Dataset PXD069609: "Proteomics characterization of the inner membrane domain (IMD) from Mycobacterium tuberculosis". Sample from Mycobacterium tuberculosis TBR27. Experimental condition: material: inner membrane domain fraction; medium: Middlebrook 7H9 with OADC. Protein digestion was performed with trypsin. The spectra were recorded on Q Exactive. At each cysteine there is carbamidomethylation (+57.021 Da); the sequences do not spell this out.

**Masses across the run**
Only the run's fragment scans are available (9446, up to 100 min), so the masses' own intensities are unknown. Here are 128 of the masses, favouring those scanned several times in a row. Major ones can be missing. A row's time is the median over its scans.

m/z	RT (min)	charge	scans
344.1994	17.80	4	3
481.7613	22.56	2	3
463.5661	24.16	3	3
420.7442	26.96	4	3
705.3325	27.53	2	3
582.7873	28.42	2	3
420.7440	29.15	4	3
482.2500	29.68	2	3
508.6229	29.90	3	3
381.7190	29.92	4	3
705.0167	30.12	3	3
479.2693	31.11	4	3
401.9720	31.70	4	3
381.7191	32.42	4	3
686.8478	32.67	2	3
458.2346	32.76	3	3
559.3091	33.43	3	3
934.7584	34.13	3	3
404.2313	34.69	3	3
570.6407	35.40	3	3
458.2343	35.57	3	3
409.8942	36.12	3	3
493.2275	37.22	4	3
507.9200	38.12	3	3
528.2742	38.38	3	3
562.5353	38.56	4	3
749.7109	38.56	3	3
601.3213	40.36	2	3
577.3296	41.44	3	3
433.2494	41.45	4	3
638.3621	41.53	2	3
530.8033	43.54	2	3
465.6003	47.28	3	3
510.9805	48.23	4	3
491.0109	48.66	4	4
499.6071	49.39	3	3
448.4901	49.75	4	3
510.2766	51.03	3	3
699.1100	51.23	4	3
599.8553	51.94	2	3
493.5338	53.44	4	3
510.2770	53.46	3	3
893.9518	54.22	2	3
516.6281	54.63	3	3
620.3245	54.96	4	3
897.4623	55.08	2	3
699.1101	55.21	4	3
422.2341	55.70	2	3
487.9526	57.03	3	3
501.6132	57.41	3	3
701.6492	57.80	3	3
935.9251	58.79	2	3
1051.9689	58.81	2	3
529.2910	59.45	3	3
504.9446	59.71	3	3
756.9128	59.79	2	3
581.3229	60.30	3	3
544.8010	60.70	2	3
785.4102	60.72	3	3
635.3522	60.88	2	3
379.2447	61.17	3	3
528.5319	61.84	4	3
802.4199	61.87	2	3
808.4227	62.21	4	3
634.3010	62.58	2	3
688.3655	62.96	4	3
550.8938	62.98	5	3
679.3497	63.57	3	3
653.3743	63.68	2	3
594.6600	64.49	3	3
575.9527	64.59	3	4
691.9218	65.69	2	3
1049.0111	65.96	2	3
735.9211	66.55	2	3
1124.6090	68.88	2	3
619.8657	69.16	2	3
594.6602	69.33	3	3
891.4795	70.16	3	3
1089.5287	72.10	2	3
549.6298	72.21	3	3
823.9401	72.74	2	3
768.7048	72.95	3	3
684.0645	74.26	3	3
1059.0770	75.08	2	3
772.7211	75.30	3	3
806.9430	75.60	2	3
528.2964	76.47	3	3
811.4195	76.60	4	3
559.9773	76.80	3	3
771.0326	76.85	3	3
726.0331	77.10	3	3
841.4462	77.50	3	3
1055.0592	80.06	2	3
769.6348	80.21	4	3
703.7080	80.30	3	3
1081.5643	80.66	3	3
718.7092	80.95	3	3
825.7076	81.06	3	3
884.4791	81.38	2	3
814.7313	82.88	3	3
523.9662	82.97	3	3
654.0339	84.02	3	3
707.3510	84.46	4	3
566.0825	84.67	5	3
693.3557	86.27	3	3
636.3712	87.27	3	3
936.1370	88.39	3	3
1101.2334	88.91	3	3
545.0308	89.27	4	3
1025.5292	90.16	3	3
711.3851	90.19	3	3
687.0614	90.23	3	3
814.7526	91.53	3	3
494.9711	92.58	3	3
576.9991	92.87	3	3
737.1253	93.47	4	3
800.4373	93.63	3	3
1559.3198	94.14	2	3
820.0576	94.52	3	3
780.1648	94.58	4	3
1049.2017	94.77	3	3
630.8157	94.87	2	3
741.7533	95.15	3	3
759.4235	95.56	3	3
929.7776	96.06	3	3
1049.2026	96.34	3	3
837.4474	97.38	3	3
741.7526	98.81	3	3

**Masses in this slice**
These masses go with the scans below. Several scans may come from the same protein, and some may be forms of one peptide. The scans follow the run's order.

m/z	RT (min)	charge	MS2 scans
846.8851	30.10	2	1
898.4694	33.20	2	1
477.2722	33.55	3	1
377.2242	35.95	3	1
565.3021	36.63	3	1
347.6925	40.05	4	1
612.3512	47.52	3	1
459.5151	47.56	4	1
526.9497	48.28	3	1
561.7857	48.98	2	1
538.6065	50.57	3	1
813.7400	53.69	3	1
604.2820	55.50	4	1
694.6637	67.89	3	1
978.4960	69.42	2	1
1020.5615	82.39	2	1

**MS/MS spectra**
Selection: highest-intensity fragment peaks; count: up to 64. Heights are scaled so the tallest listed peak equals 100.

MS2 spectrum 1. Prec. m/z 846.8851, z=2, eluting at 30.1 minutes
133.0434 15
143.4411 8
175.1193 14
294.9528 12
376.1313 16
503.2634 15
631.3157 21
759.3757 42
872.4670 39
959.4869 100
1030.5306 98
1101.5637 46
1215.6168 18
Matches: {"TDCTNAASLQQQAER": "99%"}
Marked peaks: C(cam) immonium = 133.0434; y1 = 175.1193; internal CTN = 376.1313; y4 = 503.2634; y5 = 631.3157; y6 = 759.3757; y7 = 872.4670; y8 = 959.4869; y9 = 1030.5306; y10 = 1101.5637; y11 = 1215.6168

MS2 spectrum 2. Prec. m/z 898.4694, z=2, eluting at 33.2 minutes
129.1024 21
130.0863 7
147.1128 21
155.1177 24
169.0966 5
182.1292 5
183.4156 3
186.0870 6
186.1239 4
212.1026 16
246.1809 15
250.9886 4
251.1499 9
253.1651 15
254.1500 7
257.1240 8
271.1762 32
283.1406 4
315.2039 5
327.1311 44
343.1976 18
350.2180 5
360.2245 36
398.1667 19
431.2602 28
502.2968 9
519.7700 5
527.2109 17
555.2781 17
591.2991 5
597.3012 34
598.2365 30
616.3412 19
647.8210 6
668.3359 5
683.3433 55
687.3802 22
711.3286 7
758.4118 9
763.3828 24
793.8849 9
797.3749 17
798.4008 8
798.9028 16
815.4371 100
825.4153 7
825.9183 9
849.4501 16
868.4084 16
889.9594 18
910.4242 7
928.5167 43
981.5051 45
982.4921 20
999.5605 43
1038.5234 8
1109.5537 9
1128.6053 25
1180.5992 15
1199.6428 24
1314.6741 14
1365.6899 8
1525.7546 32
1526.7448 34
Matches: {"KAAPNDAEAIGAANAANVK": "99%"}
Marked peaks: y1-H2O = 129.1024; y1-NH3 = 130.0863; y1 = 147.1128; internal AP = 169.0966; b2-H2O = 182.1292; internal AN = 186.0870; internal PN = 212.1026; y2 = 246.1809; b3-H2O = 253.1651; b3-NH3 = 254.1500; internal AAN = 257.1240; b3 = 271.1762; internal APN = 283.1406; internal PND = 327.1311; y3-NH3 = 343.1976; b4-H2O = 350.2180; y3 = 360.2245; internal APND = 398.1667; y4 = 431.2602; y5 = 502.2968; b11++ = 519.7700; internal PNDAE = 527.2109; b12++ = 555.2781; b6 = 597.3012; y6 = 616.3412; b14++ = 647.8210; b7 = 668.3359; b15++ = 683.3433; y7 = 687.3802; y8 = 758.4118; y16++ = 763.3828; b8 = 797.3749; y9-NH3 = 798.4008; y17++ = 798.9028; y9 = 815.4371; b18++ = 825.4153; y18-NH3++ = 825.9183; b9 = 868.4084; parent-NH3++ = 889.9594; y10 = 928.5167; b10 = 981.5051; b10 13C = 982.4921; y11 = 999.5605; b11 = 1038.5234; b12 = 1109.5537; y12 = 1128.6053; b13 = 1180.5992; y13 = 1199.6428; y14 = 1314.6741; b15 = 1365.6899; y16 = 1525.7546; y16 13C = 1526.7448

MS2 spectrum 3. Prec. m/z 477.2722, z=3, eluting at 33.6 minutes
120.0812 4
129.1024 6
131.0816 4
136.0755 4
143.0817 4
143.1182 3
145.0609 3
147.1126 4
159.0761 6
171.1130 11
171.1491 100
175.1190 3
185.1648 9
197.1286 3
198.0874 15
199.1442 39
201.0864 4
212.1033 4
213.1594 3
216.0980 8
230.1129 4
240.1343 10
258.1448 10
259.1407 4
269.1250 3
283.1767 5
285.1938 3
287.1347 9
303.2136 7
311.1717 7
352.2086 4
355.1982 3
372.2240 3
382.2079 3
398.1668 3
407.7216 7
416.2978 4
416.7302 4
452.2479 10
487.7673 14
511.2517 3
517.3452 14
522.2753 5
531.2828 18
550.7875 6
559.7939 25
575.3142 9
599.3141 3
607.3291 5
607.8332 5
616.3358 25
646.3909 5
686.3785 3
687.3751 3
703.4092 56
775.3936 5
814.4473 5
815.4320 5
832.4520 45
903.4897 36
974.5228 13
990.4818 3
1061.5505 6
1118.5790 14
Matches: {"VVLGSAAEGETIRK": "99%"}
Marked peaks: y1-H2O = 129.1024; internal SA-CO = 131.0816; internal AA = 143.0817; internal LG-CO = 143.1182; internal GS = 145.0609; y1 = 147.1126; internal SA = 159.0761; internal LG = 171.1130; a2 = 171.1491; internal VL-CO = 185.1648; internal GSA-H2O = 198.0874; b2 = 199.1442; internal AE = 201.0864; internal SAA-H2O = 212.1033; internal VL = 213.1594; internal GSA = 216.0980; internal SAA = 230.1129; internal LGS-H2O = 240.1343; internal LGS = 258.1448; internal GSAA = 287.1347; y2 = 303.2136; y6++ = 352.2086; y7-H2O++ = 407.7216; y3 = 416.2978; y7++ = 416.7302; y8++ = 452.2479; y9++ = 487.7673; y4 = 517.3452; y10-H2O++ = 522.2753; y10++ = 531.2828; y11-H2O++ = 550.7875; y11++ = 559.7939; y12-H2O++ = 607.3291; y12-H2O++ 13C = 607.8332; y12++ = 616.3358; y5 = 646.3909; y6-NH3 = 686.3785; y6 = 703.4092; y7-H2O = 814.4473; y7-NH3 = 815.4320; y7 = 832.4520; y8 = 903.4897; y9 = 974.5228; y10 = 1061.5505; y11 = 1118.5790

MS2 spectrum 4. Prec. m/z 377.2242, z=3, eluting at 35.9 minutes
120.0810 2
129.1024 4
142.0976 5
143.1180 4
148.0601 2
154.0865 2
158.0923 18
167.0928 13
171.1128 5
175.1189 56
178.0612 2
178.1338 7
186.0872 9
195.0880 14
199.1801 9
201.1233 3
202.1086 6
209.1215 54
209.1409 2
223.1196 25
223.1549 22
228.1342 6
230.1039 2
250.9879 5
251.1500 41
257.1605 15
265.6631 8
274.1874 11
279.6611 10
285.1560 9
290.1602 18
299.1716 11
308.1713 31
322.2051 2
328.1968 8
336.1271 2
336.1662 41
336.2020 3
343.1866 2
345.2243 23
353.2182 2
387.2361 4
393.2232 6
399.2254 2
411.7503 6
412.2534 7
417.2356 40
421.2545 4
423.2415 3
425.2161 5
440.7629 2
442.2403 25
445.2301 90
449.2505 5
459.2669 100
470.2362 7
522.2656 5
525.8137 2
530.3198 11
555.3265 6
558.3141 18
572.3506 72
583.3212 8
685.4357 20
Matches: {"HLGHLLNAVR": "99%"}
Marked peaks: internal LG-CO = 143.1180; y1-NH3 = 158.0923; internal GH-CO = 167.0928; internal LG = 171.1128; y1 = 175.1189; internal NA = 186.0872; internal GH = 195.0880; b4++ = 223.1196; a2 = 223.1549; internal LN = 228.1342; b2 = 251.1500; y2-NH3 = 257.1605; y2 = 274.1874; b5++ = 279.6611; internal NAV = 285.1560; b3-H2O = 290.1602; internal LNA = 299.1716; b3 = 308.1713; y3-NH3 = 328.1968; b6++ = 336.2020; y3 = 345.2243; b7++ = 393.2232; y7++ = 411.7503; internal LLNA = 412.2534; a4 = 417.2356; internal LGHL = 421.2545; y4-NH3 = 442.2403; b4 = 445.2301; y4 = 459.2669; a5 = 530.3198; y5-NH3 = 555.3265; b5 = 558.3141; y5 = 572.3506; y6 = 685.4357

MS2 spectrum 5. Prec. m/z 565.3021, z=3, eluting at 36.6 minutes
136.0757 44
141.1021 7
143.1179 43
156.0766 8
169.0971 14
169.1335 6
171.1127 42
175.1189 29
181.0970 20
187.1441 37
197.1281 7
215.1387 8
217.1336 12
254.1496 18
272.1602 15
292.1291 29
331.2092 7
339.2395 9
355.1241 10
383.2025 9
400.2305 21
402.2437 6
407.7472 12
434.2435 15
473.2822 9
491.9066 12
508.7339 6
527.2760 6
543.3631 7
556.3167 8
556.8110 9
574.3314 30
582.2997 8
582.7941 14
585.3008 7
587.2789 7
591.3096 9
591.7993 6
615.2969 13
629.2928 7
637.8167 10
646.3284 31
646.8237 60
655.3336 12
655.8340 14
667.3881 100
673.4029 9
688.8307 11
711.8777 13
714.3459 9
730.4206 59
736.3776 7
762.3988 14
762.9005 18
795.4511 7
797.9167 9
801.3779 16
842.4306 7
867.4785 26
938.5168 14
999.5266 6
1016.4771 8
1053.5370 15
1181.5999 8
Matches: {"VATIQQDAHGVTAAGVR": "99%"}
Marked peaks: a2 = 143.1179; b2 = 171.1127; y1 = 175.1189; internal TI-CO = 187.1441; internal TI-H2O = 197.1281; internal TI = 215.1387; b3-H2O = 254.1496; b3 = 272.1602; y3 = 331.2092; y4 = 402.2437; y9++ = 434.2435; y5 = 473.2822; y11++ = 527.2760; y6-H2O = 556.3167; y6 = 574.3314; y12-H2O++ = 582.2997; y12-NH3++ = 582.7941; y12++ = 591.3096; y13-H2O++ = 646.3284; y13++ = 655.3336; y13++ 13C = 655.8340; y7 = 673.4029; y14++ = 711.8777; y8 = 730.4206; y15++ = 762.3988; y15++ 13C = 762.9005; y16++ = 797.9167; y9 = 867.4785; y10 = 938.5168; y11 = 1053.5370; y12 = 1181.5999

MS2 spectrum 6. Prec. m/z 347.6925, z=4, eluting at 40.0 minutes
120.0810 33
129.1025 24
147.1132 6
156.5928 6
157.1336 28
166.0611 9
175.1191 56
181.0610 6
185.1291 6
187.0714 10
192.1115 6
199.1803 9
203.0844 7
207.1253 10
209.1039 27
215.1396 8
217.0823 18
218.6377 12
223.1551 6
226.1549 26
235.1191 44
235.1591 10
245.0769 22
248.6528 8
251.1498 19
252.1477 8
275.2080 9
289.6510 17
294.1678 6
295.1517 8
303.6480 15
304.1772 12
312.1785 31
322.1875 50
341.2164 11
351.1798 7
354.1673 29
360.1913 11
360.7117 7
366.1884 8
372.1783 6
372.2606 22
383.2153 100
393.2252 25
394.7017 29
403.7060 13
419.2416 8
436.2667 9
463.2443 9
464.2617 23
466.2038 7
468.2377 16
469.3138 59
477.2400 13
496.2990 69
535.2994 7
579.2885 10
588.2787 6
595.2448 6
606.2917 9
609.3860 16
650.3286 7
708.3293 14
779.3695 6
Matches: {"ALHAAADELLAHR": "99%"}
Marked peaks: y2++ = 156.5928; a2 = 157.1336; y1 = 175.1191; b2 = 185.1291; internal AD = 187.0714; y3++ = 192.1115; internal HA = 209.1039; internal DE-CO = 217.0823; internal LH-CO = 223.1551; internal DE = 245.0769; y4++ = 248.6528; internal LH = 251.1498; y2-H2O = 294.1678; y2-NH3 = 295.1517; b3-H2O = 304.1772; y2 = 312.1785; b3 = 322.1875; internal HAAA = 351.1798; y6-H2O++ = 360.7117; y3-NH3 = 366.1884; y3 = 383.2153; b4 = 393.2252; a5 = 436.2667; b5 = 464.2617; y4 = 496.2990; b6 = 535.2994; y5 = 609.3860; b7 = 650.3286; b8 = 779.3695

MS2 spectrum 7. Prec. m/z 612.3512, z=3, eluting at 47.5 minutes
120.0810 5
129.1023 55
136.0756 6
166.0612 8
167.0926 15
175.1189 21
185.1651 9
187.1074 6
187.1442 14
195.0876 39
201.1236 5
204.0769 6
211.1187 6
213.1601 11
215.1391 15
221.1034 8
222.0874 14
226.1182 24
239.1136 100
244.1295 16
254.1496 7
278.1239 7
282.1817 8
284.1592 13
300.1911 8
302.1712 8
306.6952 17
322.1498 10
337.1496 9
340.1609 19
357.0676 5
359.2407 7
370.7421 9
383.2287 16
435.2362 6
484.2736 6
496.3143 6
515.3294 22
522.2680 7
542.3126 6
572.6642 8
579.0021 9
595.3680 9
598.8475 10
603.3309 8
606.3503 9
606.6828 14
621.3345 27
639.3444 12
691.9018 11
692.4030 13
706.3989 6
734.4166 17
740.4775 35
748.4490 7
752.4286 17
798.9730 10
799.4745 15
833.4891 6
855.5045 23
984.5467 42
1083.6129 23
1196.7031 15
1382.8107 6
Matches: {"THTLSVLVEDKPGVLAR": "99%"}
Marked peaks: y1 = 175.1189; internal VL-CO = 185.1651; internal SV = 187.1074; internal TL-CO = 187.1442; internal LS = 201.1236; a2 = 211.1187; internal VL = 213.1601; internal TL = 215.1391; b2-H2O = 221.1034; b2 = 239.1136; internal DK = 244.1295; internal PGV = 254.1496; internal LSV-H2O = 282.1817; internal TLS-H2O = 284.1592; internal LSV = 300.1911; internal TLS = 302.1712; y6++ = 306.6952; b3-H2O = 322.1498; b3 = 340.1609; y3 = 359.2407; y7++ = 370.7421; b4-H2O = 435.2362; y5 = 515.3294; b5-H2O = 522.2680; y10++ = 542.3126; y11++ = 598.8475; b11-H2O++ = 603.3309; parent-H2O+++ = 606.3503; parent-NH3+++ = 606.6828; b6-H2O = 621.3345; b6 = 639.3444; y13++ = 691.9018; y13++ 13C = 692.4030; b7-H2O = 734.4166; y7 = 740.4775; y14++ = 748.4490; b7 = 752.4286; y15++ = 798.9730; y15++ 13C = 799.4745; b8-H2O = 833.4891; y8 = 855.5045; y9 = 984.5467; y10 = 1083.6129; y11 = 1196.7031; y13 = 1382.8107

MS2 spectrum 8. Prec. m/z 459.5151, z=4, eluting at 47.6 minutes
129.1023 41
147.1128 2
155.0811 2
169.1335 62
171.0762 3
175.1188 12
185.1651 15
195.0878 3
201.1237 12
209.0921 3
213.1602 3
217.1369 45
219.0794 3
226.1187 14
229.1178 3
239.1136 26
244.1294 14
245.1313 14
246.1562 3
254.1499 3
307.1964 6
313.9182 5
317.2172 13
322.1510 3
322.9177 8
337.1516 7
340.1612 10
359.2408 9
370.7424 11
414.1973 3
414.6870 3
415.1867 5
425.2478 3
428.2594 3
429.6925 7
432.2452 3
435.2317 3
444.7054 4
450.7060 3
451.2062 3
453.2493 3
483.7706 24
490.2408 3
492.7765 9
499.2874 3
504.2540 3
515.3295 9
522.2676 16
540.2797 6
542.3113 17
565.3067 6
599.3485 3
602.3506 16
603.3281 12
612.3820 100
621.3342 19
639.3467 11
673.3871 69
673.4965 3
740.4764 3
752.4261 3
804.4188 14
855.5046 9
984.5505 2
Same neutral mass as scan 7, in a different charge state and at about the same time. Shared peaks include scan 7's y1, y3, y5, y7, y7++, y8, y9 and y10++.
Matches: {"THTLSVLVEDKPGVLAR": "99%"}
Marked peaks: internal PG = 155.0811; y1 = 175.1188; internal VL-CO = 185.1651; internal LS = 201.1237; internal VL = 213.1602; internal VE = 229.1178; b2 = 239.1136; internal DK = 244.1294; y2 = 246.1562; internal PGV = 254.1499; b3-H2O = 322.1510; b3 = 340.1612; y3 = 359.2408; y7++ = 370.7424; a4 = 425.2478; y8++ = 428.2594; b4-H2O = 435.2317; b4 = 453.2493; y9-H2O++ = 483.7706; y9++ = 492.7765; y5 = 515.3295; b5-H2O = 522.2676; b5 = 540.2797; y10++ = 542.3113; b11-H2O++ = 603.3281; y6 = 612.3820; b6-H2O = 621.3342; b6 = 639.3467; y7 = 740.4764; b7 = 752.4261; y8 = 855.5046; y9 = 984.5505

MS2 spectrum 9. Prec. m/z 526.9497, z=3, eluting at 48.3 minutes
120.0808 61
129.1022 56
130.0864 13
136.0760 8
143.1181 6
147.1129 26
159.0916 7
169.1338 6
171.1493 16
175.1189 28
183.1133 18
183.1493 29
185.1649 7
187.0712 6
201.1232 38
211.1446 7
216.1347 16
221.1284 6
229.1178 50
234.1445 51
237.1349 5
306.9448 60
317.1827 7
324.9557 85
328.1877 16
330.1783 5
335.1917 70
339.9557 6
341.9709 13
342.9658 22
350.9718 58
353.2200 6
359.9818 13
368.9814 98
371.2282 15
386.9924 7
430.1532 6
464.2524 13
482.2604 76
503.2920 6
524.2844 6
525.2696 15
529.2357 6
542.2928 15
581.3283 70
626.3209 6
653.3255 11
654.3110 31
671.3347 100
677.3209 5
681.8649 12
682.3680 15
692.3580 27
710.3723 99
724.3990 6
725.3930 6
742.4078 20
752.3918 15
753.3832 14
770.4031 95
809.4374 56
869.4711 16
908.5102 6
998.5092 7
Matches: {"KLENGEVVEVFTSK": "99%"}
Marked peaks: F immonium = 120.0808; y1-H2O = 129.1022; y1-NH3 = 130.0864; y1 = 147.1129; y3-H2O++ = 159.0916; internal GE = 187.0712; internal EV-CO = 201.1232; y2-H2O = 216.1347; internal EV = 229.1178; y2 = 234.1445; y3-H2O = 317.1827; internal EVV = 328.1877; y3 = 335.1917; b3-H2O = 353.2200; b3 = 371.2282; internal ENGE = 430.1532; y4-H2O = 464.2524; y4 = 482.2604; b5-H2O = 524.2844; b5-NH3 = 525.2696; b5 = 542.2928; y5 = 581.3283; b6-H2O = 653.3255; b6-NH3 = 654.3110; b6 = 671.3347; y6-H2O = 692.3580; y6 = 710.3723; a7 = 742.4078; b7-H2O = 752.3918; b7-NH3 = 753.3832; b7 = 770.4031; y7 = 809.4374; b8 = 869.4711; y8 = 908.5102; b9 = 998.5092

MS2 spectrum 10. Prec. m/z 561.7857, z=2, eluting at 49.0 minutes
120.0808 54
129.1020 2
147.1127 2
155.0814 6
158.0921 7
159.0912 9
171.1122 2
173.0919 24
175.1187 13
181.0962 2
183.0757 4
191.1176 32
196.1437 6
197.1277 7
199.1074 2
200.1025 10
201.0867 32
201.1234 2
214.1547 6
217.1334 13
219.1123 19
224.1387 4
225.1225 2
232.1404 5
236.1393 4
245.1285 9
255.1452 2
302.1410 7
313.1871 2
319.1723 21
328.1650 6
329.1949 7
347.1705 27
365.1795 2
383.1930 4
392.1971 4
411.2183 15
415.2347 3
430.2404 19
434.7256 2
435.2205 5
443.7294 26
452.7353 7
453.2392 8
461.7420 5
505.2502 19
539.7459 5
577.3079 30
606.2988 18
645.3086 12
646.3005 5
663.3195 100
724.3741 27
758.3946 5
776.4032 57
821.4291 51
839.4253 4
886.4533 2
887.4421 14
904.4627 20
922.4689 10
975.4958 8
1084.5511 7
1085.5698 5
Matches: {"FAQLGTWSGR": "99%"}
Marked peaks: F immonium = 120.0808; y1-NH3 = 158.0921; W immonium = 159.0912; internal LG = 171.1122; y1 = 175.1187; a2 = 191.1176; internal AQ = 200.1025; b2 = 219.1123; y2 = 232.1404; internal AQL = 313.1871; y3 = 319.1723; b3 = 347.1705; y8-H2O++ = 443.7294; y8++ = 452.7353; y8++ 13C = 453.2392; y4 = 505.2502; y5 = 606.2988; y6-H2O = 645.3086; y6 = 663.3195; y7-H2O = 758.3946; y7 = 776.4032; y8-H2O = 886.4533; y8-NH3 = 887.4421; y8 = 904.4627; y9 = 975.4958

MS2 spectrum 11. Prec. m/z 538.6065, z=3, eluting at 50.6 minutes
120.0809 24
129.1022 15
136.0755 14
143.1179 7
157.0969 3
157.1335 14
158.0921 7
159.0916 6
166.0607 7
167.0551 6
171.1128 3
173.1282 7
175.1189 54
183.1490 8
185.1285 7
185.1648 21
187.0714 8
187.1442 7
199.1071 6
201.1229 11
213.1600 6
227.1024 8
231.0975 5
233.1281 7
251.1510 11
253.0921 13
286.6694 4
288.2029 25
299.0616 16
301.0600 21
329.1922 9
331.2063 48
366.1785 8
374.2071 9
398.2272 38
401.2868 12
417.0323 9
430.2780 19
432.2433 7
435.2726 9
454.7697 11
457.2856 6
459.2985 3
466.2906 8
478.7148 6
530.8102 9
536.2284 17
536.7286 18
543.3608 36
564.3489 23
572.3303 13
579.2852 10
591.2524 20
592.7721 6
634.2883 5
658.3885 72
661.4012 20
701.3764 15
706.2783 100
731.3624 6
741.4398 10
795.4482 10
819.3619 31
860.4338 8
Matches: {"GRDFDDIHDLVGVR": "99%"}
Marked peaks: F immonium = 120.0809; internal VG-CO = 129.1022; internal VG = 157.0969; y1-NH3 = 158.0921; y1 = 175.1189; internal LV-CO = 185.1648; internal LV = 213.1600; internal IH = 251.1510; internal HD = 253.0921; y3 = 331.2063; internal DIH = 366.1785; y7++ = 398.2272; y4 = 430.2780; y8++ = 454.7697; b8++ = 478.7148; b9++ = 536.2284; b9++ 13C = 536.7286; y5 = 543.3608; b5 = 591.2524; b10++ = 592.7721; y6 = 658.3885; b6 = 706.2783; y7 = 795.4482; b7 = 819.3619

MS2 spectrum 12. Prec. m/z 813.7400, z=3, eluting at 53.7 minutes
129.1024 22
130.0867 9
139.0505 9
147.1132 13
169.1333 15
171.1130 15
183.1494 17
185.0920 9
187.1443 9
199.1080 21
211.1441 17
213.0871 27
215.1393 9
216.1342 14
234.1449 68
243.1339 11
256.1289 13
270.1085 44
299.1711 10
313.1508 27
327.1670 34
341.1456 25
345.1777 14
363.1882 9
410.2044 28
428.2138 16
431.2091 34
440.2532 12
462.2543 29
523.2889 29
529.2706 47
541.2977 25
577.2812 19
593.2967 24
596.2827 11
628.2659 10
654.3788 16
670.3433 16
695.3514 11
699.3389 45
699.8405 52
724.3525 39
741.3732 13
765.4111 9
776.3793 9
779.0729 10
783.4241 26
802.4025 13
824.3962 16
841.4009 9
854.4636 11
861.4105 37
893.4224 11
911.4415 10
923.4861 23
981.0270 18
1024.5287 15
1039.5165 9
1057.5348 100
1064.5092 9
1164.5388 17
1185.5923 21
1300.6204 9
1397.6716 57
Matches: {"IPTGATIEASTPDGAPVHFDVESK": "98%"}
Marked peaks: y1-H2O = 129.1024; y1-NH3 = 130.0867; y1 = 147.1132; internal PT-CO = 171.1130; a2 = 183.1494; internal PD-CO = 185.0920; internal TI-CO = 187.1443; internal PT = 199.1080; b2 = 211.1441; internal PD = 213.0871; internal TI = 215.1393; y2-H2O = 216.1342; y2 = 234.1449; internal IE = 243.1339; internal PTG = 256.1289; internal PDG = 270.1085; internal PTGA = 327.1670; internal PDGA = 341.1456; y3-H2O = 345.1777; y3 = 363.1882; internal PTGAT = 428.2138; y7++ = 431.2091; b5 = 440.2532; y4 = 462.2543; b6-H2O = 523.2889; y9++ = 529.2706; b6 = 541.2977; y5 = 577.2812; y11++ = 593.2967; internal PVHFD = 596.2827; b7 = 654.3788; internal PVHFDV = 695.3514; y13++ = 699.3389; y13++ 13C = 699.8405; y6 = 724.3525; b8-H2O = 765.4111; b8 = 783.4241; b9 = 854.4636; y7 = 861.4105; y17++ = 893.4224; b10-H2O = 923.4861; b11-H2O = 1024.5287; y9-H2O = 1039.5165; y9 = 1057.5348; y21++ = 1064.5092; y11 = 1185.5923; y12 = 1300.6204; y13 = 1397.6716

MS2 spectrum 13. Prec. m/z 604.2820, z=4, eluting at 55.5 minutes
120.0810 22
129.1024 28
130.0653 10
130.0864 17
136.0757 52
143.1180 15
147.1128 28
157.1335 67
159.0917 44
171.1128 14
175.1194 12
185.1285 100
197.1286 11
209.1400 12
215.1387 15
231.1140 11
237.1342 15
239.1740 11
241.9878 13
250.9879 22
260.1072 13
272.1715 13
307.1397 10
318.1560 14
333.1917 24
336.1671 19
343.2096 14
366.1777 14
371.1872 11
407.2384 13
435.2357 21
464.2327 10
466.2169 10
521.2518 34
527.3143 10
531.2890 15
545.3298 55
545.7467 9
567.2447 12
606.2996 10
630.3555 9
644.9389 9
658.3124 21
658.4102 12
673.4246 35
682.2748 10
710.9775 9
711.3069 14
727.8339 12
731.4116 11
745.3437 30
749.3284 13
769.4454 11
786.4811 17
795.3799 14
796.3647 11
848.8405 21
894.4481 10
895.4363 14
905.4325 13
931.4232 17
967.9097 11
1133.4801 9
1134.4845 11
Matches: {"LAVPTHVGGGYGGDSDWSHGMWK": "99%"}
Marked peaks: y1-H2O = 129.1024; y1-NH3 = 130.0864; Y immonium = 136.0757; internal AV-CO = 143.1180; y1 = 147.1128; a2 = 157.1335; W immonium = 159.0917; internal AV = 171.1128; b2 = 185.1285; internal VP = 197.1286; internal HV-CO = 209.1400; internal HV = 237.1342; internal PTH-H2O = 318.1560; y2 = 333.1917; internal PTH = 336.1671; internal VPTH = 435.2357; y3 = 464.2327; y7++ = 466.2169; y4 = 521.2518; y9++ = 567.2447; y18+++ = 644.9389; y5 = 658.3124; y20+++ = 710.9775; y20+++ 13C = 711.3069; y6 = 745.3437; y16++ = 848.8405; y7 = 931.4232; y9 = 1133.4801; y9 13C = 1134.4845

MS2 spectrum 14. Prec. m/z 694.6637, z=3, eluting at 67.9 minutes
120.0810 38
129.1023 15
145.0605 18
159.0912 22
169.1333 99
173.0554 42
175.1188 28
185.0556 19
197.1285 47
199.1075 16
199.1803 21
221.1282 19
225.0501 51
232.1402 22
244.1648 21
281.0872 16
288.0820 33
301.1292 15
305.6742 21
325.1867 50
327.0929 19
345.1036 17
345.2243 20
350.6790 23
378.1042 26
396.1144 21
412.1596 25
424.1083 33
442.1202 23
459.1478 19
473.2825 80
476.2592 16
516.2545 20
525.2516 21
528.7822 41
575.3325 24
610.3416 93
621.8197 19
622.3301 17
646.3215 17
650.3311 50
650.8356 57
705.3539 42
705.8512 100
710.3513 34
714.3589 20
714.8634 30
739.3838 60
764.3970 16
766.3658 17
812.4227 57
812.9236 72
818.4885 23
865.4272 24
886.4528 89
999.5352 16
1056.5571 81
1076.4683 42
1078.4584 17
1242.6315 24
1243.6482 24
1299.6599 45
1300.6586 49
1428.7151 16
Matches: {"DGDGNPVQGWGLFEHGALGR": "99%"}
Marked peaks: F immonium = 120.0810; a2 = 145.0605; W immonium = 159.0912; internal PV-CO = 169.1333; b2 = 173.0554; y1 = 175.1188; internal PV = 197.1285; y2 = 232.1402; b3 = 288.0820; internal GWG = 301.1292; y6++ = 305.6742; internal PVQ = 325.1867; b4-H2O = 327.0929; b4 = 345.1036; y3 = 345.2243; b5-NH3 = 442.1202; b5 = 459.1478; y5 = 473.2825; y10++ = 528.7822; y6 = 610.3416; y11++ = 621.8197; y11++ 13C = 622.3301; y12++ = 650.3311; y12++ 13C = 650.8356; y13-H2O++ = 705.3539; y13-NH3++ = 705.8512; y13++ = 714.3589; y13++ 13C = 714.8634; y7 = 739.3838; y15++ = 812.4227; y15++ 13C = 812.9236; y8 = 886.4528; y9 = 999.5352; y10 = 1056.5571; y11 = 1242.6315; y11 13C = 1243.6482; y12 = 1299.6599; y12 13C = 1300.6586

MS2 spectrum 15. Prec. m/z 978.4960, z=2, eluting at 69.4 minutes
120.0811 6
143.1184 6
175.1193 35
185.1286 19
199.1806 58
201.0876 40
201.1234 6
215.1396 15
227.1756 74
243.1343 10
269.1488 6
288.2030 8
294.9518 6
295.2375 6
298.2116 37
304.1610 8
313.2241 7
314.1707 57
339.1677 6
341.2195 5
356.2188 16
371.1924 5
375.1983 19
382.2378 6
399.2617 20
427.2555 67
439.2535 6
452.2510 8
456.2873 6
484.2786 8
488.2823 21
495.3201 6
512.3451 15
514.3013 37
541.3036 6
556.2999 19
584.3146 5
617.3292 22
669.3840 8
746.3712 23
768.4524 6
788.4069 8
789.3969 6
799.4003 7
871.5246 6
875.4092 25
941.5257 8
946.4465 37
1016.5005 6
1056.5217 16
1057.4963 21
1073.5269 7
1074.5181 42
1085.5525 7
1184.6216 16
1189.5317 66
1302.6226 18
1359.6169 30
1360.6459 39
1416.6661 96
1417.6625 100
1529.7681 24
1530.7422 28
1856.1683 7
Matches: {"LLAELGGIDQAEEELAER": "99%"}
Marked peaks: y1 = 175.1193; internal LA = 185.1286; a2 = 199.1806; internal AE = 201.0876; internal EL-CO = 215.1396; b2 = 227.1756; internal EL = 243.1343; b3 = 298.2116; y2 = 304.1610; internal LAE = 314.1707; internal LGGI = 341.2195; internal AELG = 371.1924; y3 = 375.1983; a4 = 399.2617; b4 = 427.2555; y4 = 488.2823; y5 = 617.3292; y6 = 746.3712; y7 = 875.4092; y8 = 946.4465; y9-NH3 = 1057.4963; y9 = 1074.5181; y10 = 1189.5317; y11 = 1302.6226; y13 = 1416.6661; y13 13C = 1417.6625; y14 = 1529.7681

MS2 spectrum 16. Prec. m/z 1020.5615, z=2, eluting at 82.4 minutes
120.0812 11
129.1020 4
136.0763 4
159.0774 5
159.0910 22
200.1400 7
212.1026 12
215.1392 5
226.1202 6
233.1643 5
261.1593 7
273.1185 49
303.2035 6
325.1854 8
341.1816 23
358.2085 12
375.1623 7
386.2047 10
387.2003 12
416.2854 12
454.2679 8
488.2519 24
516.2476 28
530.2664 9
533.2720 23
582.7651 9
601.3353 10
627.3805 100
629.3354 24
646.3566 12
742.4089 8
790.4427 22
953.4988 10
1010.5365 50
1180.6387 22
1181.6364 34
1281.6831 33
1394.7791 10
Matches: {"TGNIFLITGIGYYPNLGVK": "99%"}
Marked peaks: F immonium = 120.0812; y1-H2O = 129.1020; Y immonium = 136.0763; b2 = 159.0774; internal PN = 212.1026; internal IT = 215.1392; internal IF-CO = 233.1643; internal IF = 261.1593; b3 = 273.1185; y3 = 303.2035; internal PNL = 325.1854; a4 = 358.2085; internal YPN = 375.1623; b4 = 386.2047; y4 = 416.2854; internal YPNL = 488.2519; b5-NH3 = 516.2476; b5 = 533.2720; y6 = 627.3805; b6-NH3 = 629.3354; b6 = 646.3566; b7-NH3 = 742.4089; y7 = 790.4427; y8 = 953.4988; y9 = 1010.5365; y11 = 1180.6387; y12 = 1281.6831; y13 = 1394.7791

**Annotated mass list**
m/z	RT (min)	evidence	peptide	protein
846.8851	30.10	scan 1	TDCTNAASLQQQAER	relA
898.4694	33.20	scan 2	KAAPNDAEAIGAANAANVK	rpsQ
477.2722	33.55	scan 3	VVLGSAAEGETIRK	relA
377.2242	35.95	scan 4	HLGHLLNAVR	relA
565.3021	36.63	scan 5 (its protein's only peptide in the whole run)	VATIQQDAHGVTAAGVR	Oxidoreductase (A0A2I7W5P7) (rests on one peptide)
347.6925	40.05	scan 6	ALHAAADELLAHR	proA
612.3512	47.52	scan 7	THTLSVLVEDKPGVLAR	ilvH
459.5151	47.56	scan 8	THTLSVLVEDKPGVLAR	ilvH
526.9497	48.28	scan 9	KLENGEVVEVFTSK	relA
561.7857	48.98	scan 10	FAQLGTWSGR	Uncharacterized protein (A0A045JVJ5)
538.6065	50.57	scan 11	GRDFDDIHDLVGVR	relA
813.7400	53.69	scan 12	IPTGATIEASTPDGAPVHFDVESK	Uncharacterized protein (A0A045JVJ5)
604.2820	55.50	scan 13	LAVPTHVGGGYGGDSDWSHGMWK	Uncharacterized protein (A0A045JVJ5)
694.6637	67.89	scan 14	DGDGNPVQGWGLFEHGALGR	Uncharacterized protein (A0A045JVJ5)
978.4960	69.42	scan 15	LLAELGGIDQAEEELAER	relA
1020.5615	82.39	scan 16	TGNIFLITGIGYYPNLGVK	Uncharacterized protein (A0A045JVJ5)

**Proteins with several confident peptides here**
- Scans 1, 3, 4, 9, 11 and 15: 6 peptides of Bifunctional (p)ppGpp synthase/hydrolase RelA (relA, P9WHG9). These scans cover residues 114-127, 257-270, 448-461, 557-574, 631-645 and 714-723 of its 738 residues.
- Scans 10, 12, 13, 14 and 16: 5 peptides of Uncharacterized protein (A4S10_03305, A0A045JVJ5). These scans cover residues 42-60, 147-156, 259-305 and 341-360 of its 374 residues.